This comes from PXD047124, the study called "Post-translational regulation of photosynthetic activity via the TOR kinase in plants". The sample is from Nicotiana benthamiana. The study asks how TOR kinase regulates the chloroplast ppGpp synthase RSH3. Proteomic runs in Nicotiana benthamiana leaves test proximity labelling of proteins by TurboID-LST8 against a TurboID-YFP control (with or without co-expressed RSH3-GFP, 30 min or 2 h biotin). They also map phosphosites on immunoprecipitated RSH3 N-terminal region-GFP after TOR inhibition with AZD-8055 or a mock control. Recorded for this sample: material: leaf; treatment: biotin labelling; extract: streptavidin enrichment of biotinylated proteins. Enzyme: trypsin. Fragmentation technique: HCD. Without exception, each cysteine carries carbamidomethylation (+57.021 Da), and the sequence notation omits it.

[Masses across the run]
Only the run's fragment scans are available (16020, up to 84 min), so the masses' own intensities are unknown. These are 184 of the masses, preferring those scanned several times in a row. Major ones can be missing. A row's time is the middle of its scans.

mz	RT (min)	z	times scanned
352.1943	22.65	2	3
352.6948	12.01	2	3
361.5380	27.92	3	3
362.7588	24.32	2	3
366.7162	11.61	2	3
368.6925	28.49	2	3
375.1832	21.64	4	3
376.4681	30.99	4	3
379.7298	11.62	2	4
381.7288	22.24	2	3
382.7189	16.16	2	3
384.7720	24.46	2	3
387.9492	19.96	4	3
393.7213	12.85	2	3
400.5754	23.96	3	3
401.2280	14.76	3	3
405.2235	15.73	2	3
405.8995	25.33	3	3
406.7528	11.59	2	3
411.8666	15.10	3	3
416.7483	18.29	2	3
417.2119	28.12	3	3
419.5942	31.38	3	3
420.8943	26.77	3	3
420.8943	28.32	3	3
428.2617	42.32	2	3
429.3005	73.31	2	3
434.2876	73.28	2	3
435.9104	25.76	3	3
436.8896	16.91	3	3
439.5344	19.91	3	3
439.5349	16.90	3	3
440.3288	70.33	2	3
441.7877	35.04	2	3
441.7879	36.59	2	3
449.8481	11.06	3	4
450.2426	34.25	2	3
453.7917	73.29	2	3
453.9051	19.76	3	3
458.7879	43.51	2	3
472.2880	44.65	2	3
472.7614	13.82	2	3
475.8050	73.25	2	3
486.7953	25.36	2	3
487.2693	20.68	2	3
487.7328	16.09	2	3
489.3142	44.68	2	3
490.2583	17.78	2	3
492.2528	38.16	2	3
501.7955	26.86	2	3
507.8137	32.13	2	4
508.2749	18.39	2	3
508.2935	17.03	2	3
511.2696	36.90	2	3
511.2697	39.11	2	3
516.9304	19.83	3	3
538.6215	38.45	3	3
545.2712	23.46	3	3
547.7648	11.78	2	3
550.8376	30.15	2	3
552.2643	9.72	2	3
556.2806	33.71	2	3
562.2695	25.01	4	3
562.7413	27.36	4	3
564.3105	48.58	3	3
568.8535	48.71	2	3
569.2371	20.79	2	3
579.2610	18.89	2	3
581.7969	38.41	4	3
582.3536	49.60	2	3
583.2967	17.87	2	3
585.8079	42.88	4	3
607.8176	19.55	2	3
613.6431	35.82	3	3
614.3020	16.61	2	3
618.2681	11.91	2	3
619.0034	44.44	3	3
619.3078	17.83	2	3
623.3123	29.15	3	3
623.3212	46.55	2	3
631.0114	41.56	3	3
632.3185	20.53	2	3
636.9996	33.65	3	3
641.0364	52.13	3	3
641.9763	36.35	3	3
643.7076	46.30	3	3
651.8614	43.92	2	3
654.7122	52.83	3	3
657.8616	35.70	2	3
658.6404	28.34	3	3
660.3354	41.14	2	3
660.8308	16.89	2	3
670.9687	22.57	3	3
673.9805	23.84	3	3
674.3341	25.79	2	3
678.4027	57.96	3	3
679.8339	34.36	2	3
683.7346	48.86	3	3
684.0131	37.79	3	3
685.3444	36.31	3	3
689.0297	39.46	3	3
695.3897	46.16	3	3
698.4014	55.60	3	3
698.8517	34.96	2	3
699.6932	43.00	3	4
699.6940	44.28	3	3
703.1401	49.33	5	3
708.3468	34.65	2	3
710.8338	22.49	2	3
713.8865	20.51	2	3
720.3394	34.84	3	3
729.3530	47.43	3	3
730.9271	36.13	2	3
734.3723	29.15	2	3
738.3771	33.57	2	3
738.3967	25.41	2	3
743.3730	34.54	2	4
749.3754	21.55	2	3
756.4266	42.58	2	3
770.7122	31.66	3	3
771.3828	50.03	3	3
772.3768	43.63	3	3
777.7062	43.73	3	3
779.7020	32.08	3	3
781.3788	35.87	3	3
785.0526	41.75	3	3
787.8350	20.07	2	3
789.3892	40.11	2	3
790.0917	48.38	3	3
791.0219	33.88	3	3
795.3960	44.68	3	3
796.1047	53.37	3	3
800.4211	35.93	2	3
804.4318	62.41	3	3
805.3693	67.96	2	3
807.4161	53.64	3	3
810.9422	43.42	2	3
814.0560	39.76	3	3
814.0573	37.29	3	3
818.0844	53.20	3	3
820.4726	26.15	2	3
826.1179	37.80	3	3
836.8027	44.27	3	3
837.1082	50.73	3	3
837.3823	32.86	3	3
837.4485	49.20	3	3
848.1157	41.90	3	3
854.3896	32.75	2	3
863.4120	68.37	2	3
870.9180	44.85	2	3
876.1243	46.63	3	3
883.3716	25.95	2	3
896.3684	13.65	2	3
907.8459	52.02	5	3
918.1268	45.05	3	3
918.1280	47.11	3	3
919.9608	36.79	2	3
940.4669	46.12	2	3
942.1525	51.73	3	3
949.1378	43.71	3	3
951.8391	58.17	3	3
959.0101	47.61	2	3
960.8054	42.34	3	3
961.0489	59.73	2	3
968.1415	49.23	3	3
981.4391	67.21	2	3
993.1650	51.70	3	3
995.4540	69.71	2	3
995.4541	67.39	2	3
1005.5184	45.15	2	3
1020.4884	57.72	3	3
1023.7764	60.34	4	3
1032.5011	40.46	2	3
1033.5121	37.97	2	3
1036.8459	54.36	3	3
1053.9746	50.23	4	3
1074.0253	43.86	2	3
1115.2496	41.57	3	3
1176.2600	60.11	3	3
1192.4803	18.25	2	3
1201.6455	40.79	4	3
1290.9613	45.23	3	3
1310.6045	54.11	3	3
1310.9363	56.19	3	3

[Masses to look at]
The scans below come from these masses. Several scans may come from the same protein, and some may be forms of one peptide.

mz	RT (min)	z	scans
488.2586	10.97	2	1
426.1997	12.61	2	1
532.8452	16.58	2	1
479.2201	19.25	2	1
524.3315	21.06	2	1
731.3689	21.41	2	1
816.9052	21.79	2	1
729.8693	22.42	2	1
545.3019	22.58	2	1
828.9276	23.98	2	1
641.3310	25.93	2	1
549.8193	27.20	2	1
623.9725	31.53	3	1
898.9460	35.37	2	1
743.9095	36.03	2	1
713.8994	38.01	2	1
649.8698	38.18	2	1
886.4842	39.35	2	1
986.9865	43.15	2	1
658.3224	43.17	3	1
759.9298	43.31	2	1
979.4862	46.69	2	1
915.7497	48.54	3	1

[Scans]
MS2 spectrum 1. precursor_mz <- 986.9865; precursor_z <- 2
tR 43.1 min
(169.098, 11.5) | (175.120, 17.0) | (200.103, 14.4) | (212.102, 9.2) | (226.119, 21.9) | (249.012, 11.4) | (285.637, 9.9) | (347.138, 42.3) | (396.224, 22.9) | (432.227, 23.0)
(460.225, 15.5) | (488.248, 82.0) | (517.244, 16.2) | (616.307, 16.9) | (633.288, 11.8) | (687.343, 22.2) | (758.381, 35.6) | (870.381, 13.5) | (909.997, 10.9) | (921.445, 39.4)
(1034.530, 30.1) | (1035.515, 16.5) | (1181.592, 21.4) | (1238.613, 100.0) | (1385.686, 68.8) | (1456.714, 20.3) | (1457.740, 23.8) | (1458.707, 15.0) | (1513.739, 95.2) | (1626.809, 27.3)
Best candidate: AGAM[Oxidation]IGAFGFLYAAQPTDR, near certain, 99%
Source protein: Inorganic phosphate transporter 1-4-like (LOC104216802, A0A1U7VJX8, Nicotiana sylvestris)
Labelled peaks: y1 +R at 175.12, y4 +PTD at 488.25, y5 +Q at 616.31, y6 +A at 687.34, y7 +A at 758.38, y8 +Y at 921.45, y9 +L at 1034.53, y10 +F at 1181.59, y11 +G at 1238.61, y12 +F at 1385.69, y13 +A at 1456.71, y14 +G at 1513.74, b3 +AGA at 200.10, b4 +M[Oxidation] at 347.14, b5 +I at 460.23, b6 +G at 517.24, b5-CH4SO at 396.22, a5 at 432.23, internal QP at 226.12

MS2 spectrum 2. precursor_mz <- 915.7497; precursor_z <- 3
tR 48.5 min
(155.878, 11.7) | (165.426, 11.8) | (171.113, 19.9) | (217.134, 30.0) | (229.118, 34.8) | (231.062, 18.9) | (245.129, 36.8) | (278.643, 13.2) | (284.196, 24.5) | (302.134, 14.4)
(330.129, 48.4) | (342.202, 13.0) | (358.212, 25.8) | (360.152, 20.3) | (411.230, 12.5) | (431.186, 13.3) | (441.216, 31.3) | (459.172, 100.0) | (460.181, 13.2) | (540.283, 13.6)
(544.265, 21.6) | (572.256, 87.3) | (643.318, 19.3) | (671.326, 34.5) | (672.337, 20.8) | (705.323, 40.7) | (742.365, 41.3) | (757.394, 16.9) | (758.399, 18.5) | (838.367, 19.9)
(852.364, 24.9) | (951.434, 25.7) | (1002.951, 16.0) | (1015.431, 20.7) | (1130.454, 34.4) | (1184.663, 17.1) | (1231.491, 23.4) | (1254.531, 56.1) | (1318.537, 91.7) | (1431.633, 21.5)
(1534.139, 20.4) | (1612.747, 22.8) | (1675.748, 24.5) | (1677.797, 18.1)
Best candidate: DDVELVAVNDPFISTDYM[Oxidation]TYM[Oxidation]FK, near certain, 99%
Source protein: Glyceraldehyde-3-phosphate dehydrogenase, cytosolic (GAPC, P09094, Nicotiana tabacum)
Labelled peaks: y3 +M[Oxidation]FK at 441.22, y5 +TY at 705.32, y6 +M[Oxidation] at 852.36, y7 +Y at 1015.43, y8 +D at 1130.45, y9 +T at 1231.49, y10 +S at 1318.54, y11 +I at 1431.63, y13 +PF at 1675.75, y13++ at 838.37, b2 +DD at 231.06, b3 +V at 330.13, b4 +E at 459.17, b5 +L at 572.26, b6 +V at 671.33, b7 +A at 742.37, y4-CH4SO at 540.28, y7-CH4SO at 951.43, y10-CH4SO at 1254.53, a3 at 302.13, a5 at 544.27, internal VA at 171.11, internal PF-CO at 217.13, internal VE at 229.12, internal PF at 245.13, internal LVA at 284.20, internal VEL at 342.20, internal PFI at 358.21

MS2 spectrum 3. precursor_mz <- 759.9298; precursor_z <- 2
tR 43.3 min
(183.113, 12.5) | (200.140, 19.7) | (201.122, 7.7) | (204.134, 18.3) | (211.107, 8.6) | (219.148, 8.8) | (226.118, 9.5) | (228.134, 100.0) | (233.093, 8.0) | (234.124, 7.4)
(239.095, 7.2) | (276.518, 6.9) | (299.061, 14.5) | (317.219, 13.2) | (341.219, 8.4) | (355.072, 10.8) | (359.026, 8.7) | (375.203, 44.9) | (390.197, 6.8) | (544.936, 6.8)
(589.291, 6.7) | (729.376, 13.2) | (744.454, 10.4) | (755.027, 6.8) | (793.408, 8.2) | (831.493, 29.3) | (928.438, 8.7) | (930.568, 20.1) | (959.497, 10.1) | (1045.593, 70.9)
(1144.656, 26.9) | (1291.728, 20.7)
Best candidate: LNFVDVSSNLLIGK, near certain, 99%
Source protein: non-specific serine/threonine protein kinase (LOC104244823, A0A1U7YIH3, Nicotiana sylvestris)
Labelled peaks: y2 +GK at 204.13, y3 +I at 317.22, y7 at 744.45, y8 +S at 831.49, y9 +V at 930.57, y10 +D at 1045.59, y11 +V at 1144.66, y12 +F at 1291.73, b2 +LN at 228.13, b3 +F at 375.20, b5 +VD at 589.29, b2-NH3 at 211.11, a2 at 200.14, internal NLL at 341.22

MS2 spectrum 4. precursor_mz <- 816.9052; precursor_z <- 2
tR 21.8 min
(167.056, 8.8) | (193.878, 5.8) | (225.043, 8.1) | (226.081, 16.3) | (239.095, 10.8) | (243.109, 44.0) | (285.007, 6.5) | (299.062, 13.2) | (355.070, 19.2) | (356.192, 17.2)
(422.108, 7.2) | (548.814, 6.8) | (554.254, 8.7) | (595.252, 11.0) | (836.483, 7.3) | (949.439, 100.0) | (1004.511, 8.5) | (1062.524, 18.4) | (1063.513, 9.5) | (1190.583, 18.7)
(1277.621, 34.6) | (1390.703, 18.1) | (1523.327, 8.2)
Best candidate: NQLSGALPASVSCSNK, very likely, 90%
Source protein: non-specific serine/threonine protein kinase (LOC104244823, A0A1U7YIH3, Nicotiana sylvestris)
Labelled peaks: y5 at 595.25, y9 at 949.44, y10 +L at 1062.52, y12 +GA at 1190.58, y13 +S at 1277.62, y14 +L at 1390.70, b2 +NQ at 243.11, b3 +L at 356.19, b2-NH3 at 226.08, b6-NH3 at 554.25

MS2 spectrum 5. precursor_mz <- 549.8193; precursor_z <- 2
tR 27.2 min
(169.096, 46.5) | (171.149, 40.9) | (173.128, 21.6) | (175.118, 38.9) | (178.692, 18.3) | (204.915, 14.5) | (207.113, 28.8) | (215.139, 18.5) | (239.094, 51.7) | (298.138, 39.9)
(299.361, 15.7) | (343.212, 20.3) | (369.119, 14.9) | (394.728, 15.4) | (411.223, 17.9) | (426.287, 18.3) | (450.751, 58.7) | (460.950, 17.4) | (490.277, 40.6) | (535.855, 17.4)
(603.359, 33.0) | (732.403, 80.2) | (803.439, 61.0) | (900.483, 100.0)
Best candidate: VVPAEIFPAR, near certain, 99%
Source protein: Inorganic phosphate transporter 1-4-like (LOC104216802, A0A1U7VJX8, Nicotiana sylvestris)
Labelled peaks: y1 +R at 175.12, y3 +PA at 343.21, y4 +F at 490.28, y5 +I at 603.36, y6 +E at 732.40, y7 +A at 803.44, y8 +P at 900.48, y8++ at 450.75, a2 at 171.15, internal PA at 169.10, internal PAE at 298.14, internal PAEI at 411.22

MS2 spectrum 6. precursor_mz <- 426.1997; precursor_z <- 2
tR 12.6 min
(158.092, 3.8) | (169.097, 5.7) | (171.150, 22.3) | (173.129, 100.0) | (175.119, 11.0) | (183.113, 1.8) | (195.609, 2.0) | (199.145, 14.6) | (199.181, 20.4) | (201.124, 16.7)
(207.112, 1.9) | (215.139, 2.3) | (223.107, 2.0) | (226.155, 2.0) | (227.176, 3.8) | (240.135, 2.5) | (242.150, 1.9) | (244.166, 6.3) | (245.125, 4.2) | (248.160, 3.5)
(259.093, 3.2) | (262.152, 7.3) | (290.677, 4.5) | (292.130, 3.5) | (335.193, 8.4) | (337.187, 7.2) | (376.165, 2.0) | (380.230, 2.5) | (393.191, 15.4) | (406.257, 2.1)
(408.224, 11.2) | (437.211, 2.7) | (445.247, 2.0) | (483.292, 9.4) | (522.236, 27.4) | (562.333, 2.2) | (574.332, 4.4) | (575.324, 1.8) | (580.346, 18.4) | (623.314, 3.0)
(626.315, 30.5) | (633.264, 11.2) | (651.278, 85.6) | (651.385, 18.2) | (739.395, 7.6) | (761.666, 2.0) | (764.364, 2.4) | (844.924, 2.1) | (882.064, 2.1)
Best candidate: SLEEMSR, near certain, 99%
Source protein: Inorganic phosphate transporter 1-4-like (LOC104216802, A0A1U7VJX8, Nicotiana sylvestris)
Labelled peaks: y1 +R at 175.12, y2 +S at 262.15, y3 +M at 393.19, y4 +E at 522.24, y5 +E at 651.28, y6 +L at 764.36, b2 +SL at 201.12, y1-NH3 at 158.09, y2-NH3 at 245.13, y3-NH3 at 376.17, y5-H2O at 633.26, b2-H2O at 183.11, a2 at 173.13, internal EE at 259.09

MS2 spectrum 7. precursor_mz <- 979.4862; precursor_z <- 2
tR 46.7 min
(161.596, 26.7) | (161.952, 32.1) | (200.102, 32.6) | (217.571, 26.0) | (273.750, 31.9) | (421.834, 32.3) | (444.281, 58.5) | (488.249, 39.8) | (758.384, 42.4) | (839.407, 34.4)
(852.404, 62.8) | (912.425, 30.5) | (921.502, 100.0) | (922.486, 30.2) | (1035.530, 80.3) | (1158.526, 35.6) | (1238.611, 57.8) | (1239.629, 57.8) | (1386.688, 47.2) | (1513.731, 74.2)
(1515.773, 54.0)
Best candidate: AGAMIGAFGFLYAAQPTDR isolated at M+1, very likely, 90%
Source protein: Inorganic phosphate transporter 1-4-like (LOC104216802, A0A1U7VJX8, Nicotiana sylvestris)
Labelled peaks: y4 at 488.25, y7 +AAQ at 758.38, y11 at 1238.61, y14 +GAF at 1513.73, b3 +AGA at 200.10

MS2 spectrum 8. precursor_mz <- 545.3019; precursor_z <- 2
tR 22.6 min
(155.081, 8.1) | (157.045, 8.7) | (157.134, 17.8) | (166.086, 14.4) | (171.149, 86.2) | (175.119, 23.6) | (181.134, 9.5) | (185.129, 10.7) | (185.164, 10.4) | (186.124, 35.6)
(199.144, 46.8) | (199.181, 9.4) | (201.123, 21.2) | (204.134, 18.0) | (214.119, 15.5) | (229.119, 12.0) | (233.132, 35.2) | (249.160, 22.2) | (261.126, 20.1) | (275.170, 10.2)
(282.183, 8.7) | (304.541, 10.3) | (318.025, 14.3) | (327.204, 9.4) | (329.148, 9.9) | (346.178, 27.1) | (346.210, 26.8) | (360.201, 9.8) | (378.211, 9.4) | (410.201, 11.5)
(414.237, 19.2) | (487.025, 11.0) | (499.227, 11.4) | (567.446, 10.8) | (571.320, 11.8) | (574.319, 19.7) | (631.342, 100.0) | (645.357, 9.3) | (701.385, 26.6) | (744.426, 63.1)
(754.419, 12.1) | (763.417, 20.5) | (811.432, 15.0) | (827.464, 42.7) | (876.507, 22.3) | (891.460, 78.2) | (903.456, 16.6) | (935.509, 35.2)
Best candidate: VVM[Oxidation]LGLDAAGK, near certain, 99%
Source protein: ADP-ribosylation factor (LOC104216054, A0A1U7VPP5, Nicotiana sylvestris)
Labelled peaks: y2 +GK at 204.13, y3 +A at 275.17, y4 +A at 346.21, y6 +LD at 574.32, y7 +G at 631.34, y8 +L at 744.43, y9 +M[Oxidation] at 891.46, b2 +VV at 199.14, b3 +M[Oxidation] at 346.18, y2-H2O at 186.12, y9-CH4SO at 827.46, b2-H2O at 181.13, b3-CH4SO at 282.18, a2 at 171.15, internal LD-CO at 201.12, internal LD at 229.12, internal M[Oxidation]L-CO at 233.13, internal M[Oxidation]L at 261.13

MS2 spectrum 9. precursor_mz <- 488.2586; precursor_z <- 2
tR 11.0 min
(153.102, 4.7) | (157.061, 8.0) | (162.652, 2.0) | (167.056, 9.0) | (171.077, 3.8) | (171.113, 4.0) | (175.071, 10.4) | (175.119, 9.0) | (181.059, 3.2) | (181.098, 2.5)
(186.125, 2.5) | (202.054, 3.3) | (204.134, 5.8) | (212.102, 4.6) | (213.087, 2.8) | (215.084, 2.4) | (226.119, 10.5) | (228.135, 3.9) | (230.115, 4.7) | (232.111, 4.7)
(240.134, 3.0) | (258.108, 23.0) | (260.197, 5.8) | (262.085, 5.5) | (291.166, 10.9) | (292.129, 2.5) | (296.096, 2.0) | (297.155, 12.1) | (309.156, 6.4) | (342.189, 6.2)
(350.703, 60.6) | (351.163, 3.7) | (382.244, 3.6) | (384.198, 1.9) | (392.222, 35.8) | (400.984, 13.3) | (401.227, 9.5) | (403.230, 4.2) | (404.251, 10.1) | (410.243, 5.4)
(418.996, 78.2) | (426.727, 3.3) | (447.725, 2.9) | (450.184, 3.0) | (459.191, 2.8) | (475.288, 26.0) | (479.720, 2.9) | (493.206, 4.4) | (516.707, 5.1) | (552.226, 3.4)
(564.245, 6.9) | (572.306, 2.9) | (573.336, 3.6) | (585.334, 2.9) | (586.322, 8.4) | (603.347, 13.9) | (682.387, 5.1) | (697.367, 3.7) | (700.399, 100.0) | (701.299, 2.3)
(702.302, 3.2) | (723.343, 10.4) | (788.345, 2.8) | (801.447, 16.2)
Best candidate: SSTPQALSGK, near certain, 99%
Source protein: non-specific serine/threonine protein kinase (LOC104244823, A0A1U7YIH3, Nicotiana sylvestris)
Labelled peaks: y2 +GK at 204.13, y3 +S at 291.17, y4 +L at 404.25, y5 +A at 475.29, y6 +Q at 603.35, y7 +P at 700.40, y7++ at 350.70, y8 +T at 801.45, y8++ at 401.23, b2 +SS at 175.07, y2-H2O at 186.13, y6-H2O at 585.33, y6-NH3 at 586.32, y7-H2O at 682.39, y7-NH3++ at 342.19, y8-H2O++ at 392.22, b2-H2O at 157.06, b3-H2O at 258.11, internal PQ at 226.12, internal PQA at 297.16, internal PQAL at 410.24

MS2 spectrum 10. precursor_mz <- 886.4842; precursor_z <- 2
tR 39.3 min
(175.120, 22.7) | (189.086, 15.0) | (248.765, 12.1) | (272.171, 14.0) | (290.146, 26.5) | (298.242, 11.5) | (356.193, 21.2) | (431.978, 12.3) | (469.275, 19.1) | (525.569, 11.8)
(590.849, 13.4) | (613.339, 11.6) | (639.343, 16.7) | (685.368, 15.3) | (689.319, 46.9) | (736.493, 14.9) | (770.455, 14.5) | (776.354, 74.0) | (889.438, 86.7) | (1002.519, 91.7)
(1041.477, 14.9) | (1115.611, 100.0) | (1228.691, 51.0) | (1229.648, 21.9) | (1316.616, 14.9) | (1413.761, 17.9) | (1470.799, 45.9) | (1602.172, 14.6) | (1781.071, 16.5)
Best candidate: STIGGQILLLSGQVDDR, near certain, 99%
Source protein: Eukaryotic peptide chain release factor GTP-binding subunit ERF3A-like isoform X1 (LOC104229352, A0A1U7X1C8, Nicotiana sylvestris)
Labelled peaks: y1 +R at 175.12, y2 +D at 290.15, y6 at 689.32, y7 +S at 776.35, y8 +L at 889.44, y9 +L at 1002.52, y10 +L at 1115.61, y11 +I at 1228.69, y13 +GQ at 1413.76, y14 +G at 1470.80, b2 +ST at 189.09, b8 at 770.46, b7-H2O at 639.34, internal IGGQ at 356.19

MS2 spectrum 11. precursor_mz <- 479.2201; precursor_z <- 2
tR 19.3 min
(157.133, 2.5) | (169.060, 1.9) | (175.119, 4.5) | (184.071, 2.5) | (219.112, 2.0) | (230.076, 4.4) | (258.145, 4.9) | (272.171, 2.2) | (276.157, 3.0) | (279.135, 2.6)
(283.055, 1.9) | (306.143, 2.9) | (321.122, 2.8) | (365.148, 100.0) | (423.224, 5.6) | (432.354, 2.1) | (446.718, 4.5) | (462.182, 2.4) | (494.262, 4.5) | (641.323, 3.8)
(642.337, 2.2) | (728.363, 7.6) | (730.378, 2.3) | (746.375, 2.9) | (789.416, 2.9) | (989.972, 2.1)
Best candidate: NDSFAFEK, near certain, 99%
Source protein: non-specific serine/threonine protein kinase (LOC104244823, A0A1U7YIH3, Nicotiana sylvestris)
Labelled peaks: y2 +EK at 276.16, y3 +F at 423.22, y4 +A at 494.26, y5 +F at 641.32, y6 +S at 728.36, b2 +ND at 230.08, y2-H2O at 258.15

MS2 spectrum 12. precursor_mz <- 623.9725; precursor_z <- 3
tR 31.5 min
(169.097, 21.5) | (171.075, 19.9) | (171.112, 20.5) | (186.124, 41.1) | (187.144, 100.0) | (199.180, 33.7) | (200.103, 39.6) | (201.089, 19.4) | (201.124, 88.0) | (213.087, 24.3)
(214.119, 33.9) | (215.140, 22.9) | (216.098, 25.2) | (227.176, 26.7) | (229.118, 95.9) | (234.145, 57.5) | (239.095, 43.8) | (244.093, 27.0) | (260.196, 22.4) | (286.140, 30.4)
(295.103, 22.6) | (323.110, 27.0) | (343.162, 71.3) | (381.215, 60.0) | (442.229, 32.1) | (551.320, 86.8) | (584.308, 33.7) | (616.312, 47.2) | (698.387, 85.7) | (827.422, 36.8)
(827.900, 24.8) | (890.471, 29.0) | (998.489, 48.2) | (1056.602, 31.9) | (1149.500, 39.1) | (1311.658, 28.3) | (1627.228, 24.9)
Best candidate: VENVSQNTGNEFGLFSK, near certain, 99%
Source protein: a variant or close relative of Inorganic phosphate transporter 1-4-like (LOC104216802, A0A1U7VJX8, Nicotiana sylvestris)
Labelled peaks: y2 +SK at 234.15, y3 +F at 381.22, y5 +GL at 551.32, y6 +F at 698.39, y7 +E at 827.42, y9 +GN at 998.49, b2 +VE at 229.12, b3 +N at 343.16, b4 +V at 442.23, a2 at 201.12, internal GL at 171.11, internal NV-CO at 186.12, internal NV at 214.12, internal SQ at 216.10, internal EN at 244.09

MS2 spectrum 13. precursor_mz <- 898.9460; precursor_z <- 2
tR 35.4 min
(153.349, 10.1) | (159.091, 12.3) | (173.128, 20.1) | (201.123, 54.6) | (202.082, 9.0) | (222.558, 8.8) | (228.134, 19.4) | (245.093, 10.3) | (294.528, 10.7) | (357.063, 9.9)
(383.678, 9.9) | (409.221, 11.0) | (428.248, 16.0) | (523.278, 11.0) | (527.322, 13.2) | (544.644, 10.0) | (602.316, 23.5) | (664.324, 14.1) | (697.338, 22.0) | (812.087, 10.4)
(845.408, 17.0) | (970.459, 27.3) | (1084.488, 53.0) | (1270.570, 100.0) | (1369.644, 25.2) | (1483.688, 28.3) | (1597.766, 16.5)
Best candidate: TVINVWNCLSSTSSTK, near certain, 99%
Source protein: non-specific serine/threonine protein kinase (LOC104244823, A0A1U7YIH3, Nicotiana sylvestris)
Labelled peaks: y5 at 523.28, y7 +SS at 697.34, y9 +CL at 970.46, y10 +N at 1084.49, y11 +W at 1270.57, y12 +V at 1369.64, y13 +N at 1483.69, b2 +TV at 201.12, b4 +IN at 428.25, b5 +V at 527.32, a2 at 173.13, internal IN at 228.13, Imm-W at 159.09

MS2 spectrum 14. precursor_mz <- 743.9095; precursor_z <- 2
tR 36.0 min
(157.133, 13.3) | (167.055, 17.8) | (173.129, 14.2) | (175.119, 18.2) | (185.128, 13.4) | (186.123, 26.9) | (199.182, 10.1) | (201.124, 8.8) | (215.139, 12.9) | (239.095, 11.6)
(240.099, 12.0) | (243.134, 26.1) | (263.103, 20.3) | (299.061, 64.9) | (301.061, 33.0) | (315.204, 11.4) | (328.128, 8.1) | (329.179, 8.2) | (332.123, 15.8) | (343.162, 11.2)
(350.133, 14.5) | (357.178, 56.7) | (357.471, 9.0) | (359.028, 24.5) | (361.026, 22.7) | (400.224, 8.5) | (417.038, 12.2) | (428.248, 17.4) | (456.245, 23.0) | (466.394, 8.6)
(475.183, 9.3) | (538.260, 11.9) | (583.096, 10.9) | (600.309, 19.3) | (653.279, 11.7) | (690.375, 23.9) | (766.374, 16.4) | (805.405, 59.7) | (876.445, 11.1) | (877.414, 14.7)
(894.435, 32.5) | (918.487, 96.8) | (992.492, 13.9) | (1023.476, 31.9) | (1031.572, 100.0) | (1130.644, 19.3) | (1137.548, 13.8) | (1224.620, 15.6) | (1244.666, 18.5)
Best candidate: LENVLLDETLTAR, near certain, 99%
Source protein: non-specific serine/threonine protein kinase (LOC104244823, A0A1U7YIH3, Nicotiana sylvestris)
Labelled peaks: y1 +R at 175.12, y6 at 690.38, y7 +D at 805.41, y8 +L at 918.49, y9 +L at 1031.57, y10 +V at 1130.64, b2 +LE at 243.13, b3 +N at 357.18, b4 +V at 456.25, a2 at 215.14, a3 at 329.18, a4 at 428.25, internal ENV at 343.16

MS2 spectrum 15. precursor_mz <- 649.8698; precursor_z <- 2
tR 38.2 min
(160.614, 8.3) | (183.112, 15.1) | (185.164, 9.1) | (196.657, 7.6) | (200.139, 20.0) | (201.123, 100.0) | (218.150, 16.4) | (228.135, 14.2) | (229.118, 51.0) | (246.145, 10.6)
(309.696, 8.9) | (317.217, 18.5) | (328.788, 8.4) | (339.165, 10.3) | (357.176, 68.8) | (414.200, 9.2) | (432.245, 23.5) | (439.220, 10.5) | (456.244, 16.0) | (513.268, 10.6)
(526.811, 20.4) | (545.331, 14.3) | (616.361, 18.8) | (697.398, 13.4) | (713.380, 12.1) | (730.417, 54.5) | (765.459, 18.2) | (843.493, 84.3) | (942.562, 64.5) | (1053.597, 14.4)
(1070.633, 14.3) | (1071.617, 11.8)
Best candidate: DLQVLNALDVAK, near certain, 99%
Source protein: a variant or close relative of Inorganic phosphate transporter 1-4-like (LOC104216802, A0A1U7VJX8, Nicotiana sylvestris)
Labelled peaks: y2 +AK at 218.15, y3 +V at 317.22, y4 +D at 432.25, y5 +L at 545.33, y6 +A at 616.36, y7 +N at 730.42, y8 +L at 843.49, y9 +V at 942.56, y10 +Q at 1070.63, b2 +DL at 229.12, b3 +Q at 357.18, b4 +V at 456.24, y2-H2O at 200.14, y7-NH3 at 713.38, y10-NH3 at 1053.60, y10-H2O++ at 526.81, b3-H2O at 339.17, b4-NH3 at 439.22, a2 at 201.12, internal QV at 228.14, internal NALD at 414.20

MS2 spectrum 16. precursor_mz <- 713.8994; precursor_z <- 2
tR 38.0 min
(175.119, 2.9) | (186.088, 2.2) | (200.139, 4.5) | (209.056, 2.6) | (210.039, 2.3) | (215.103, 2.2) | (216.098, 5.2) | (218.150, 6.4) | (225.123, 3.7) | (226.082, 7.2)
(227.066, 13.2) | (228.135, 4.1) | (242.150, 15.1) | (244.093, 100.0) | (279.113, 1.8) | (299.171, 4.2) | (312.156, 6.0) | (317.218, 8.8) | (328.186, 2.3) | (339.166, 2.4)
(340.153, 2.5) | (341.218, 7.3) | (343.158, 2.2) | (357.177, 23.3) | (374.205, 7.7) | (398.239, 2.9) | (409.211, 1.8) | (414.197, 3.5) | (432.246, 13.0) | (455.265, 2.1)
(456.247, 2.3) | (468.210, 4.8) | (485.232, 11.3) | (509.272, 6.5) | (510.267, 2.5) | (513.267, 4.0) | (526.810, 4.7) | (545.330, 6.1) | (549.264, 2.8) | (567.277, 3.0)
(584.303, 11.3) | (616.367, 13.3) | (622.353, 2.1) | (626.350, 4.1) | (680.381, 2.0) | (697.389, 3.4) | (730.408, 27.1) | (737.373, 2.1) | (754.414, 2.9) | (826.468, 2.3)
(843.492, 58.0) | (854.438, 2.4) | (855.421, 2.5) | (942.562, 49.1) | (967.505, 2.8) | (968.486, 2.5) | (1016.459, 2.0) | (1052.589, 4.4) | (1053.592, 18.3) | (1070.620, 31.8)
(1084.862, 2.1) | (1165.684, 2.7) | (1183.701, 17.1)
Best candidate: DQLQVLNALDVAK, near certain, 99%
Source protein: Inorganic phosphate transporter 1-4-like (LOC104216802, A0A1U7VJX8, Nicotiana sylvestris)
Labelled peaks: y2 +AK at 218.15, y3 +V at 317.22, y4 +D at 432.25, y5 +L at 545.33, y6 +A at 616.37, y7 +N at 730.41, y8 +L at 843.49, y9 +V at 942.56, y10 +Q at 1070.62, y11 +L at 1183.70, b2 +DQ at 244.09, b3 +L at 357.18, b4 +Q at 485.23, b5 +V at 584.30, b6 +L at 697.39, y2-H2O at 200.14, y8-NH3 at 826.47, y10-NH3 at 1053.59, y10-H2O++ at 526.81, y11-H2O at 1165.68, b2-H2O at 226.08, b2-NH3 at 227.07, b3-H2O at 339.17, b3-NH3 at 340.15, b4-NH3 at 468.21, b5-NH3 at 567.28, a2 at 216.10, internal NA at 186.09, internal DV at 215.10, internal QV at 228.14, internal QL at 242.15, internal LNA at 299.17, internal LDV at 328.19, internal LQV at 341.22, internal VLNA at 398.24, internal NALD at 414.20, internal QVLN at 455.27

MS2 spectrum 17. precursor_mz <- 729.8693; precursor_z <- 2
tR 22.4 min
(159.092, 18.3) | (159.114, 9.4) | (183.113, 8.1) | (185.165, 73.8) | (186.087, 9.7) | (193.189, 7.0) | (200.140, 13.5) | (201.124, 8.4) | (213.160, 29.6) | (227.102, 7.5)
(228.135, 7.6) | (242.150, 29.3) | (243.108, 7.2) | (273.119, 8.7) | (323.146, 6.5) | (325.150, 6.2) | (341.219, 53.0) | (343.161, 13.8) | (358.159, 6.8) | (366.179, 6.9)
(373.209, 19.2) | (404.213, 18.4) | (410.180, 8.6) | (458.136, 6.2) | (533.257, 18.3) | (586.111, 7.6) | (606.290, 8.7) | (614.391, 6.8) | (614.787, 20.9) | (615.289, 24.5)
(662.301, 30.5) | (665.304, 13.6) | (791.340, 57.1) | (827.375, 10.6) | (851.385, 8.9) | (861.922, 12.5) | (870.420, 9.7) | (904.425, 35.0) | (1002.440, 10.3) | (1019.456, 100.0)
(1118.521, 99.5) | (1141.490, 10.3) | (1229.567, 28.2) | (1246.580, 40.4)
Best candidate: VLQVDIEEEQEK, near certain, 99%
Source protein: Inorganic phosphate transporter 1-4-like (LOC104216802, A0A1U7VJX8, Nicotiana sylvestris)
Labelled peaks: y3 +QEK at 404.21, y4 +E at 533.26, y5 +E at 662.30, y6 +E at 791.34, y7 +I at 904.43, y8 +D at 1019.46, y9 +V at 1118.52, y10 +Q at 1246.58, b2 +VL at 213.16, b3 +Q at 341.22, y10-H2O++ at 614.79, a2 at 185.17, internal QV-CO at 200.14, internal QV at 228.14, internal LQ at 242.15, internal QVD at 343.16, internal DIE at 358.16, y10-H2O++ M+1 at 615.29

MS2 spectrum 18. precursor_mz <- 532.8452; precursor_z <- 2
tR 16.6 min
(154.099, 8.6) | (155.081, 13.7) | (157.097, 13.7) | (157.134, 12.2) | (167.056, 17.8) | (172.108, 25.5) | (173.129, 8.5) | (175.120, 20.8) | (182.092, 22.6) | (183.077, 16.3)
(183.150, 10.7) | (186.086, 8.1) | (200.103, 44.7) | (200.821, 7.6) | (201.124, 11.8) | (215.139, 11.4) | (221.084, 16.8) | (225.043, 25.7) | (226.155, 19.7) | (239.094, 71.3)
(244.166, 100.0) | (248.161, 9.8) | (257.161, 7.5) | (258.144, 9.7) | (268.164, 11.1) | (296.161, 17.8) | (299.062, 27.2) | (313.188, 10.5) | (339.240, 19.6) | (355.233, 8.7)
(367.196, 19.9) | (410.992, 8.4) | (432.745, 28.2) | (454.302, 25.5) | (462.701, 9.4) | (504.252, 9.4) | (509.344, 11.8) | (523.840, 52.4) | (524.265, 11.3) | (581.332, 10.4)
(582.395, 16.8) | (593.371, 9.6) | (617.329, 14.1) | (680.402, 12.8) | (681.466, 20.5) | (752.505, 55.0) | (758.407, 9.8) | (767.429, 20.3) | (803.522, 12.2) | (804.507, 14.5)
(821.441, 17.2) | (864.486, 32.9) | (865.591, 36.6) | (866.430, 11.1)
Best candidate: QAIAVKPIPK, near certain, 99%
Source protein: non-specific serine/threonine protein kinase (LOC104244823, A0A1U7YIH3, Nicotiana sylvestris)
Labelled peaks: y2 +PK at 244.17, y4 +PI at 454.30, y5 +K at 582.40, y6 +V at 681.47, y7 +A at 752.51, y8 +I at 865.59, b2 +QA at 200.10, b3 +I at 313.19, y2-H2O at 226.16, y3-H2O at 339.24, b2-H2O at 182.09, b2-NH3 at 183.08, b3-NH3 at 296.16, b4-NH3 at 367.20, b6-H2O at 593.37, b8-H2O at 803.52, b8-NH3 at 804.51, a2 at 172.11, precursor-H2O++ at 523.84, internal AIAV at 355.23
Probable second peptide in the scan: TTPSVVAYTK (2+), giving y2 at 248.16, y5 at 581.33, y6 at 680.40, y7 at 767.43, y8 at 864.49

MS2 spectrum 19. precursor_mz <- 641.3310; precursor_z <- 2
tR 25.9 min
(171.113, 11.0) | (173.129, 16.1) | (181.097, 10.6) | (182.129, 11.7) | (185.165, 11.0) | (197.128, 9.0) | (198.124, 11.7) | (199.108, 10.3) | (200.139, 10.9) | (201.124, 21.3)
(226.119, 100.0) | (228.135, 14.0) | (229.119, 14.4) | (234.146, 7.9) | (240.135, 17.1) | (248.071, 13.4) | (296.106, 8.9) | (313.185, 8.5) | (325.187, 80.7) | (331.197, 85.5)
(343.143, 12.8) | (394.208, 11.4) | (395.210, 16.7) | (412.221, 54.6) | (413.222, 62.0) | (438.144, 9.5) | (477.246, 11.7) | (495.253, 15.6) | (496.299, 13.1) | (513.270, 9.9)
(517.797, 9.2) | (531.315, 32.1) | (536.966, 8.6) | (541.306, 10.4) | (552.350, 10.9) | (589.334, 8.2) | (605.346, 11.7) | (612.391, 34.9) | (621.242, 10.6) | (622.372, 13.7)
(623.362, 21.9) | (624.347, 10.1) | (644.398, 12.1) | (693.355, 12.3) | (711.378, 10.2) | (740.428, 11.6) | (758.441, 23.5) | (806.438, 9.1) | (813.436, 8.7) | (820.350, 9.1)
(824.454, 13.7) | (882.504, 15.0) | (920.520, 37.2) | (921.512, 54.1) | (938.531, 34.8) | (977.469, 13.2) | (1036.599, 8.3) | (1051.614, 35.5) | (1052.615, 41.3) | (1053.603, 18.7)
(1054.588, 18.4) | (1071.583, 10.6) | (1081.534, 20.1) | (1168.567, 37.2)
Best candidate: ISCYNISLPSK, near certain, 99%
Source protein: non-specific serine/threonine protein kinase (LOC104244823, A0A1U7YIH3, Nicotiana sylvestris)
Labelled peaks: y2 +SK at 234.15, y3 +P at 331.20, y5 +SL at 531.32, y6 +I at 644.40, y7 +N at 758.44, y8 +Y at 921.51, y9 +C at 1081.53, y10 +S at 1168.57, b2 +IS at 201.12, y3-H2O at 313.19, y7-H2O at 740.43, b3-H2O at 343.14, a2 at 173.13, internal CYN at 438.14

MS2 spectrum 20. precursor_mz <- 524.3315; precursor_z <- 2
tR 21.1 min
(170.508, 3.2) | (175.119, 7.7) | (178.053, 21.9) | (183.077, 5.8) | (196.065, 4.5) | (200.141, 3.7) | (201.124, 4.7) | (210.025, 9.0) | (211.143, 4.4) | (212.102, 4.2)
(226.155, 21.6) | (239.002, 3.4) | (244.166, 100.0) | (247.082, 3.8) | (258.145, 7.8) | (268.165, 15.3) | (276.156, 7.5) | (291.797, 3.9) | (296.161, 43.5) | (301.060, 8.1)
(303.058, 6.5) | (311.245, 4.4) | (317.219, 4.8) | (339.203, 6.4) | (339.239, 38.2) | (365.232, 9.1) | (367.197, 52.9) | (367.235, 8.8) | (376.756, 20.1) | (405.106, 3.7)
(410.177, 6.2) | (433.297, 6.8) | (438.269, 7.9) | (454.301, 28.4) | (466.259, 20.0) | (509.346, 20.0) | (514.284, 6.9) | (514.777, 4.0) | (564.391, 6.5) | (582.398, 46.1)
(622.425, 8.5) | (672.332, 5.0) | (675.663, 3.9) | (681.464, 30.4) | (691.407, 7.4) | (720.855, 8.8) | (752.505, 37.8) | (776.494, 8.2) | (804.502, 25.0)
Relative to scan 18, this peptide measures about 17.03 Da lighter. Recurring here: that scan's y2, y4, y5, y6 and y7. Moved by the same mass: scan 18's b2 to 183.08, b3 to 296.16.
Best candidate: [Gln->pyro-Glu]-QAIAVKPIPK, near certain, 99%
Source protein: non-specific serine/threonine protein kinase (LOC104244823, A0A1U7YIH3, Nicotiana sylvestris)
Labelled peaks: y2 +PK at 244.17, y4 +PI at 454.30, y5 +K at 582.40, y6 +V at 681.46, y7 +A at 752.51, y7++ at 376.76, y8++ +I at 433.30, b2 +[Gln->pyro-Glu]-QA at 183.08, b3 +I at 296.16, b4 +A at 367.20, b5 +V at 466.26, b7 +KP at 691.41, b8 +I at 804.50, y2-H2O at 226.16, y3-H2O at 339.24, a3 at 268.17, a4 at 339.20, a5 at 438.27, internal PI at 211.14

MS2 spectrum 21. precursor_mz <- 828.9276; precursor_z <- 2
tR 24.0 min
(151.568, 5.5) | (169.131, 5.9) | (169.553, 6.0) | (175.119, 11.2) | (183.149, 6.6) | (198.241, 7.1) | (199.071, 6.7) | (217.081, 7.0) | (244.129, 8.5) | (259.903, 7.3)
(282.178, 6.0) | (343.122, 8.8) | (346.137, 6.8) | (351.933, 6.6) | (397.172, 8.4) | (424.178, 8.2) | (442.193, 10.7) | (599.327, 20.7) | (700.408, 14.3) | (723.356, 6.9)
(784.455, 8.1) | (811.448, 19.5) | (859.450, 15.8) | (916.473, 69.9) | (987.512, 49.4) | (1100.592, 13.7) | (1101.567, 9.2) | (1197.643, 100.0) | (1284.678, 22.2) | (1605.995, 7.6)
Best candidate: VGSESPLAGPDQLTSAK, very likely, 90%
Source protein: non-specific serine/threonine protein kinase (LOC104244823, A0A1U7YIH3, Nicotiana sylvestris)
Labelled peaks: y8 at 859.45, y9 +G at 916.47, y10 +A at 987.51, y11 +L at 1100.59, y12 +P at 1197.64, y12++ at 599.33, y13 +S at 1284.68, b3 +VGS at 244.13, b5-H2O at 442.19, internal SE-H2O at 199.07, internal SE at 217.08

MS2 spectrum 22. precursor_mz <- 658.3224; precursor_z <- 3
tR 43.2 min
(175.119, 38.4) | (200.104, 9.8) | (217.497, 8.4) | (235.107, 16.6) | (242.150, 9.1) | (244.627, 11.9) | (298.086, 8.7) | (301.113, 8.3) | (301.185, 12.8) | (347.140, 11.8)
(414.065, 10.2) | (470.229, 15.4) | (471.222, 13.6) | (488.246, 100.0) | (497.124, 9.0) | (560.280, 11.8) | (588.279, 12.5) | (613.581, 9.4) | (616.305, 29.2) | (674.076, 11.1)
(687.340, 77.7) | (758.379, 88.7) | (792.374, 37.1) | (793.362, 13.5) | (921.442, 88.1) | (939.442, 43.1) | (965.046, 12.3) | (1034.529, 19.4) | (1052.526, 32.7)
The same neutral mass as scan 1, at another charge and at about the same time. Recurring here: scan 1's b4, y1, y4, y5, y6, y7, y8 and y9.
Best candidate: AGAM[Oxidation]IGAFGFLYAAQPTDR, near certain, 99%
Source protein: Inorganic phosphate transporter 1-4-like (LOC104216802, A0A1U7VJX8, Nicotiana sylvestris)
Labelled peaks: y1 +R at 175.12, y4 +PTD at 488.25, y4++ at 244.63, y5 +Q at 616.31, y6 +A at 687.34, y7 +A at 758.38, y8 +Y at 921.44, y9 +L at 1034.53, b3 +AGA at 200.10, b4 +M[Oxidation] at 347.14, b7 +IGA at 588.28, b9 +FG at 792.37, b10 +F at 939.44, b11 +L at 1052.53, y4-H2O at 470.23, y4-NH3 at 471.22, internal YA at 235.11, internal IGA at 242.15

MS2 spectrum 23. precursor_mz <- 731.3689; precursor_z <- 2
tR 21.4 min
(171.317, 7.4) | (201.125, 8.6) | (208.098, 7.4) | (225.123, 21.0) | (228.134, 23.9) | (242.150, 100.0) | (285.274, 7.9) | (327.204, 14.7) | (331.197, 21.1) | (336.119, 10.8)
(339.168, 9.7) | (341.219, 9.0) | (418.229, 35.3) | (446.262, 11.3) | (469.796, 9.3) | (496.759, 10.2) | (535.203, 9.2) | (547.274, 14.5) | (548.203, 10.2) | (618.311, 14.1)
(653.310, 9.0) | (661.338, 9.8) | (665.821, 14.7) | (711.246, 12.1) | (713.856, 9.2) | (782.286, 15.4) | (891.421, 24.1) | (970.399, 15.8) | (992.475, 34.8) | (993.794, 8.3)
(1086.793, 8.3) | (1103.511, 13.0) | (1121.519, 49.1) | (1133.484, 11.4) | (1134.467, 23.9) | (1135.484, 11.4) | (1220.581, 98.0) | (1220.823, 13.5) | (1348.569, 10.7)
Best candidate: LQVETCLAESPSK, near certain, 99%
Source protein: non-specific serine/threonine protein kinase (LOC104244823, A0A1U7YIH3, Nicotiana sylvestris)
Labelled peaks: y3 +PSK at 331.20, y4 +S at 418.23, y5 +E at 547.27, y6 +A at 618.31, y8 +CL at 891.42, y9 +T at 992.48, y10 +E at 1121.52, y11 +V at 1220.58, b2 +LQ at 242.15, b3 +V at 341.22, y10-H2O at 1103.51, y12-H2O++ at 665.82, b2-NH3 at 225.12, internal QV at 228.13

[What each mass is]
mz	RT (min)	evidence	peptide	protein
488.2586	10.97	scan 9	SSTPQALSGK	non-specific serine/threonine protein kinase (A0A1U7YIH3)
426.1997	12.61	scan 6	SLEEMSR	Inorganic phosphate transporter 1-4-like (A0A1U7VJX8)
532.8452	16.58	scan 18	QAIAVKPIPK	non-specific serine/threonine protein kinase (A0A1U7YIH3)
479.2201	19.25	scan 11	NDSFAFEK	non-specific serine/threonine protein kinase (A0A1U7YIH3)
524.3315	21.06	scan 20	[Gln->pyro-Glu]-QAIAVKPIPK	non-specific serine/threonine protein kinase (A0A1U7YIH3)
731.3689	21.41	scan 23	LQVETCLAESPSK	non-specific serine/threonine protein kinase (A0A1U7YIH3)
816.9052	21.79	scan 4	NQLSGALPASVSCSNK	non-specific serine/threonine protein kinase (A0A1U7YIH3)
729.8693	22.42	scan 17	VLQVDIEEEQEK	Inorganic phosphate transporter 1-4-like (A0A1U7VJX8)
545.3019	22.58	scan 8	VVM[Oxidation]LGLDAAGK	ADP-ribosylation factor (A0A1U7VPP5)
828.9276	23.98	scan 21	VGSESPLAGPDQLTSAK	non-specific serine/threonine protein kinase (A0A1U7YIH3)
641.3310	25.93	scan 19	ISCYNISLPSK	non-specific serine/threonine protein kinase (A0A1U7YIH3)
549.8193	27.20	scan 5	VVPAEIFPAR	Inorganic phosphate transporter 1-4-like (A0A1U7VJX8)
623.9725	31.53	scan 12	VENVSQNTGNEFGLFSK	a variant or close relative of Inorganic phosphate transporter 1-4-like (A0A1U7VJX8)
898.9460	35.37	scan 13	TVINVWNCLSSTSSTK	non-specific serine/threonine protein kinase (A0A1U7YIH3)
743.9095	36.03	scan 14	LENVLLDETLTAR	non-specific serine/threonine protein kinase (A0A1U7YIH3)
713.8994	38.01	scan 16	DQLQVLNALDVAK	Inorganic phosphate transporter 1-4-like (A0A1U7VJX8)
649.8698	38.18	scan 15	DLQVLNALDVAK	a variant or close relative of Inorganic phosphate transporter 1-4-like (A0A1U7VJX8)
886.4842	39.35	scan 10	STIGGQILLLSGQVDDR	Eukaryotic peptide chain release factor GTP-binding subunit ERF3A-like isoform X1 (A0A1U7X1C8)
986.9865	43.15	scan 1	AGAM[Oxidation]IGAFGFLYAAQPTDR	Inorganic phosphate transporter 1-4-like (A0A1U7VJX8)
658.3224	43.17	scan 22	AGAM[Oxidation]IGAFGFLYAAQPTDR	Inorganic phosphate transporter 1-4-like (A0A1U7VJX8)
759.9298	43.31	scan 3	LNFVDVSSNLLIGK	non-specific serine/threonine protein kinase (A0A1U7YIH3)
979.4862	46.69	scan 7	AGAMIGAFGFLYAAQPTDR isolated at M+1	Inorganic phosphate transporter 1-4-like (A0A1U7VJX8)
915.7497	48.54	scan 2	DDVELVAVNDPFISTDYM[Oxidation]TYM[Oxidation]FK	GAPC

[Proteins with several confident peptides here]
- Scans 1, 5, 6, 7, 12, 15, 16, 17 and 22: 7 peptides of Inorganic phosphate transporter 1-4-like (LOC104216802, A0A1U7VJX8, Nicotiana sylvestris) or of its close relatives.
- Scans 3, 4, 9, 11, 13, 14, 18, 19, 20, 21 and 23: 10 peptides of non-specific serine/threonine protein kinase (LOC104244823, A0A1U7YIH3, Nicotiana sylvestris). These scans cover residues 95-104, 268-297, 310-325, 336-345, 396-403, 578-618 and 652-664 of its 743 residues.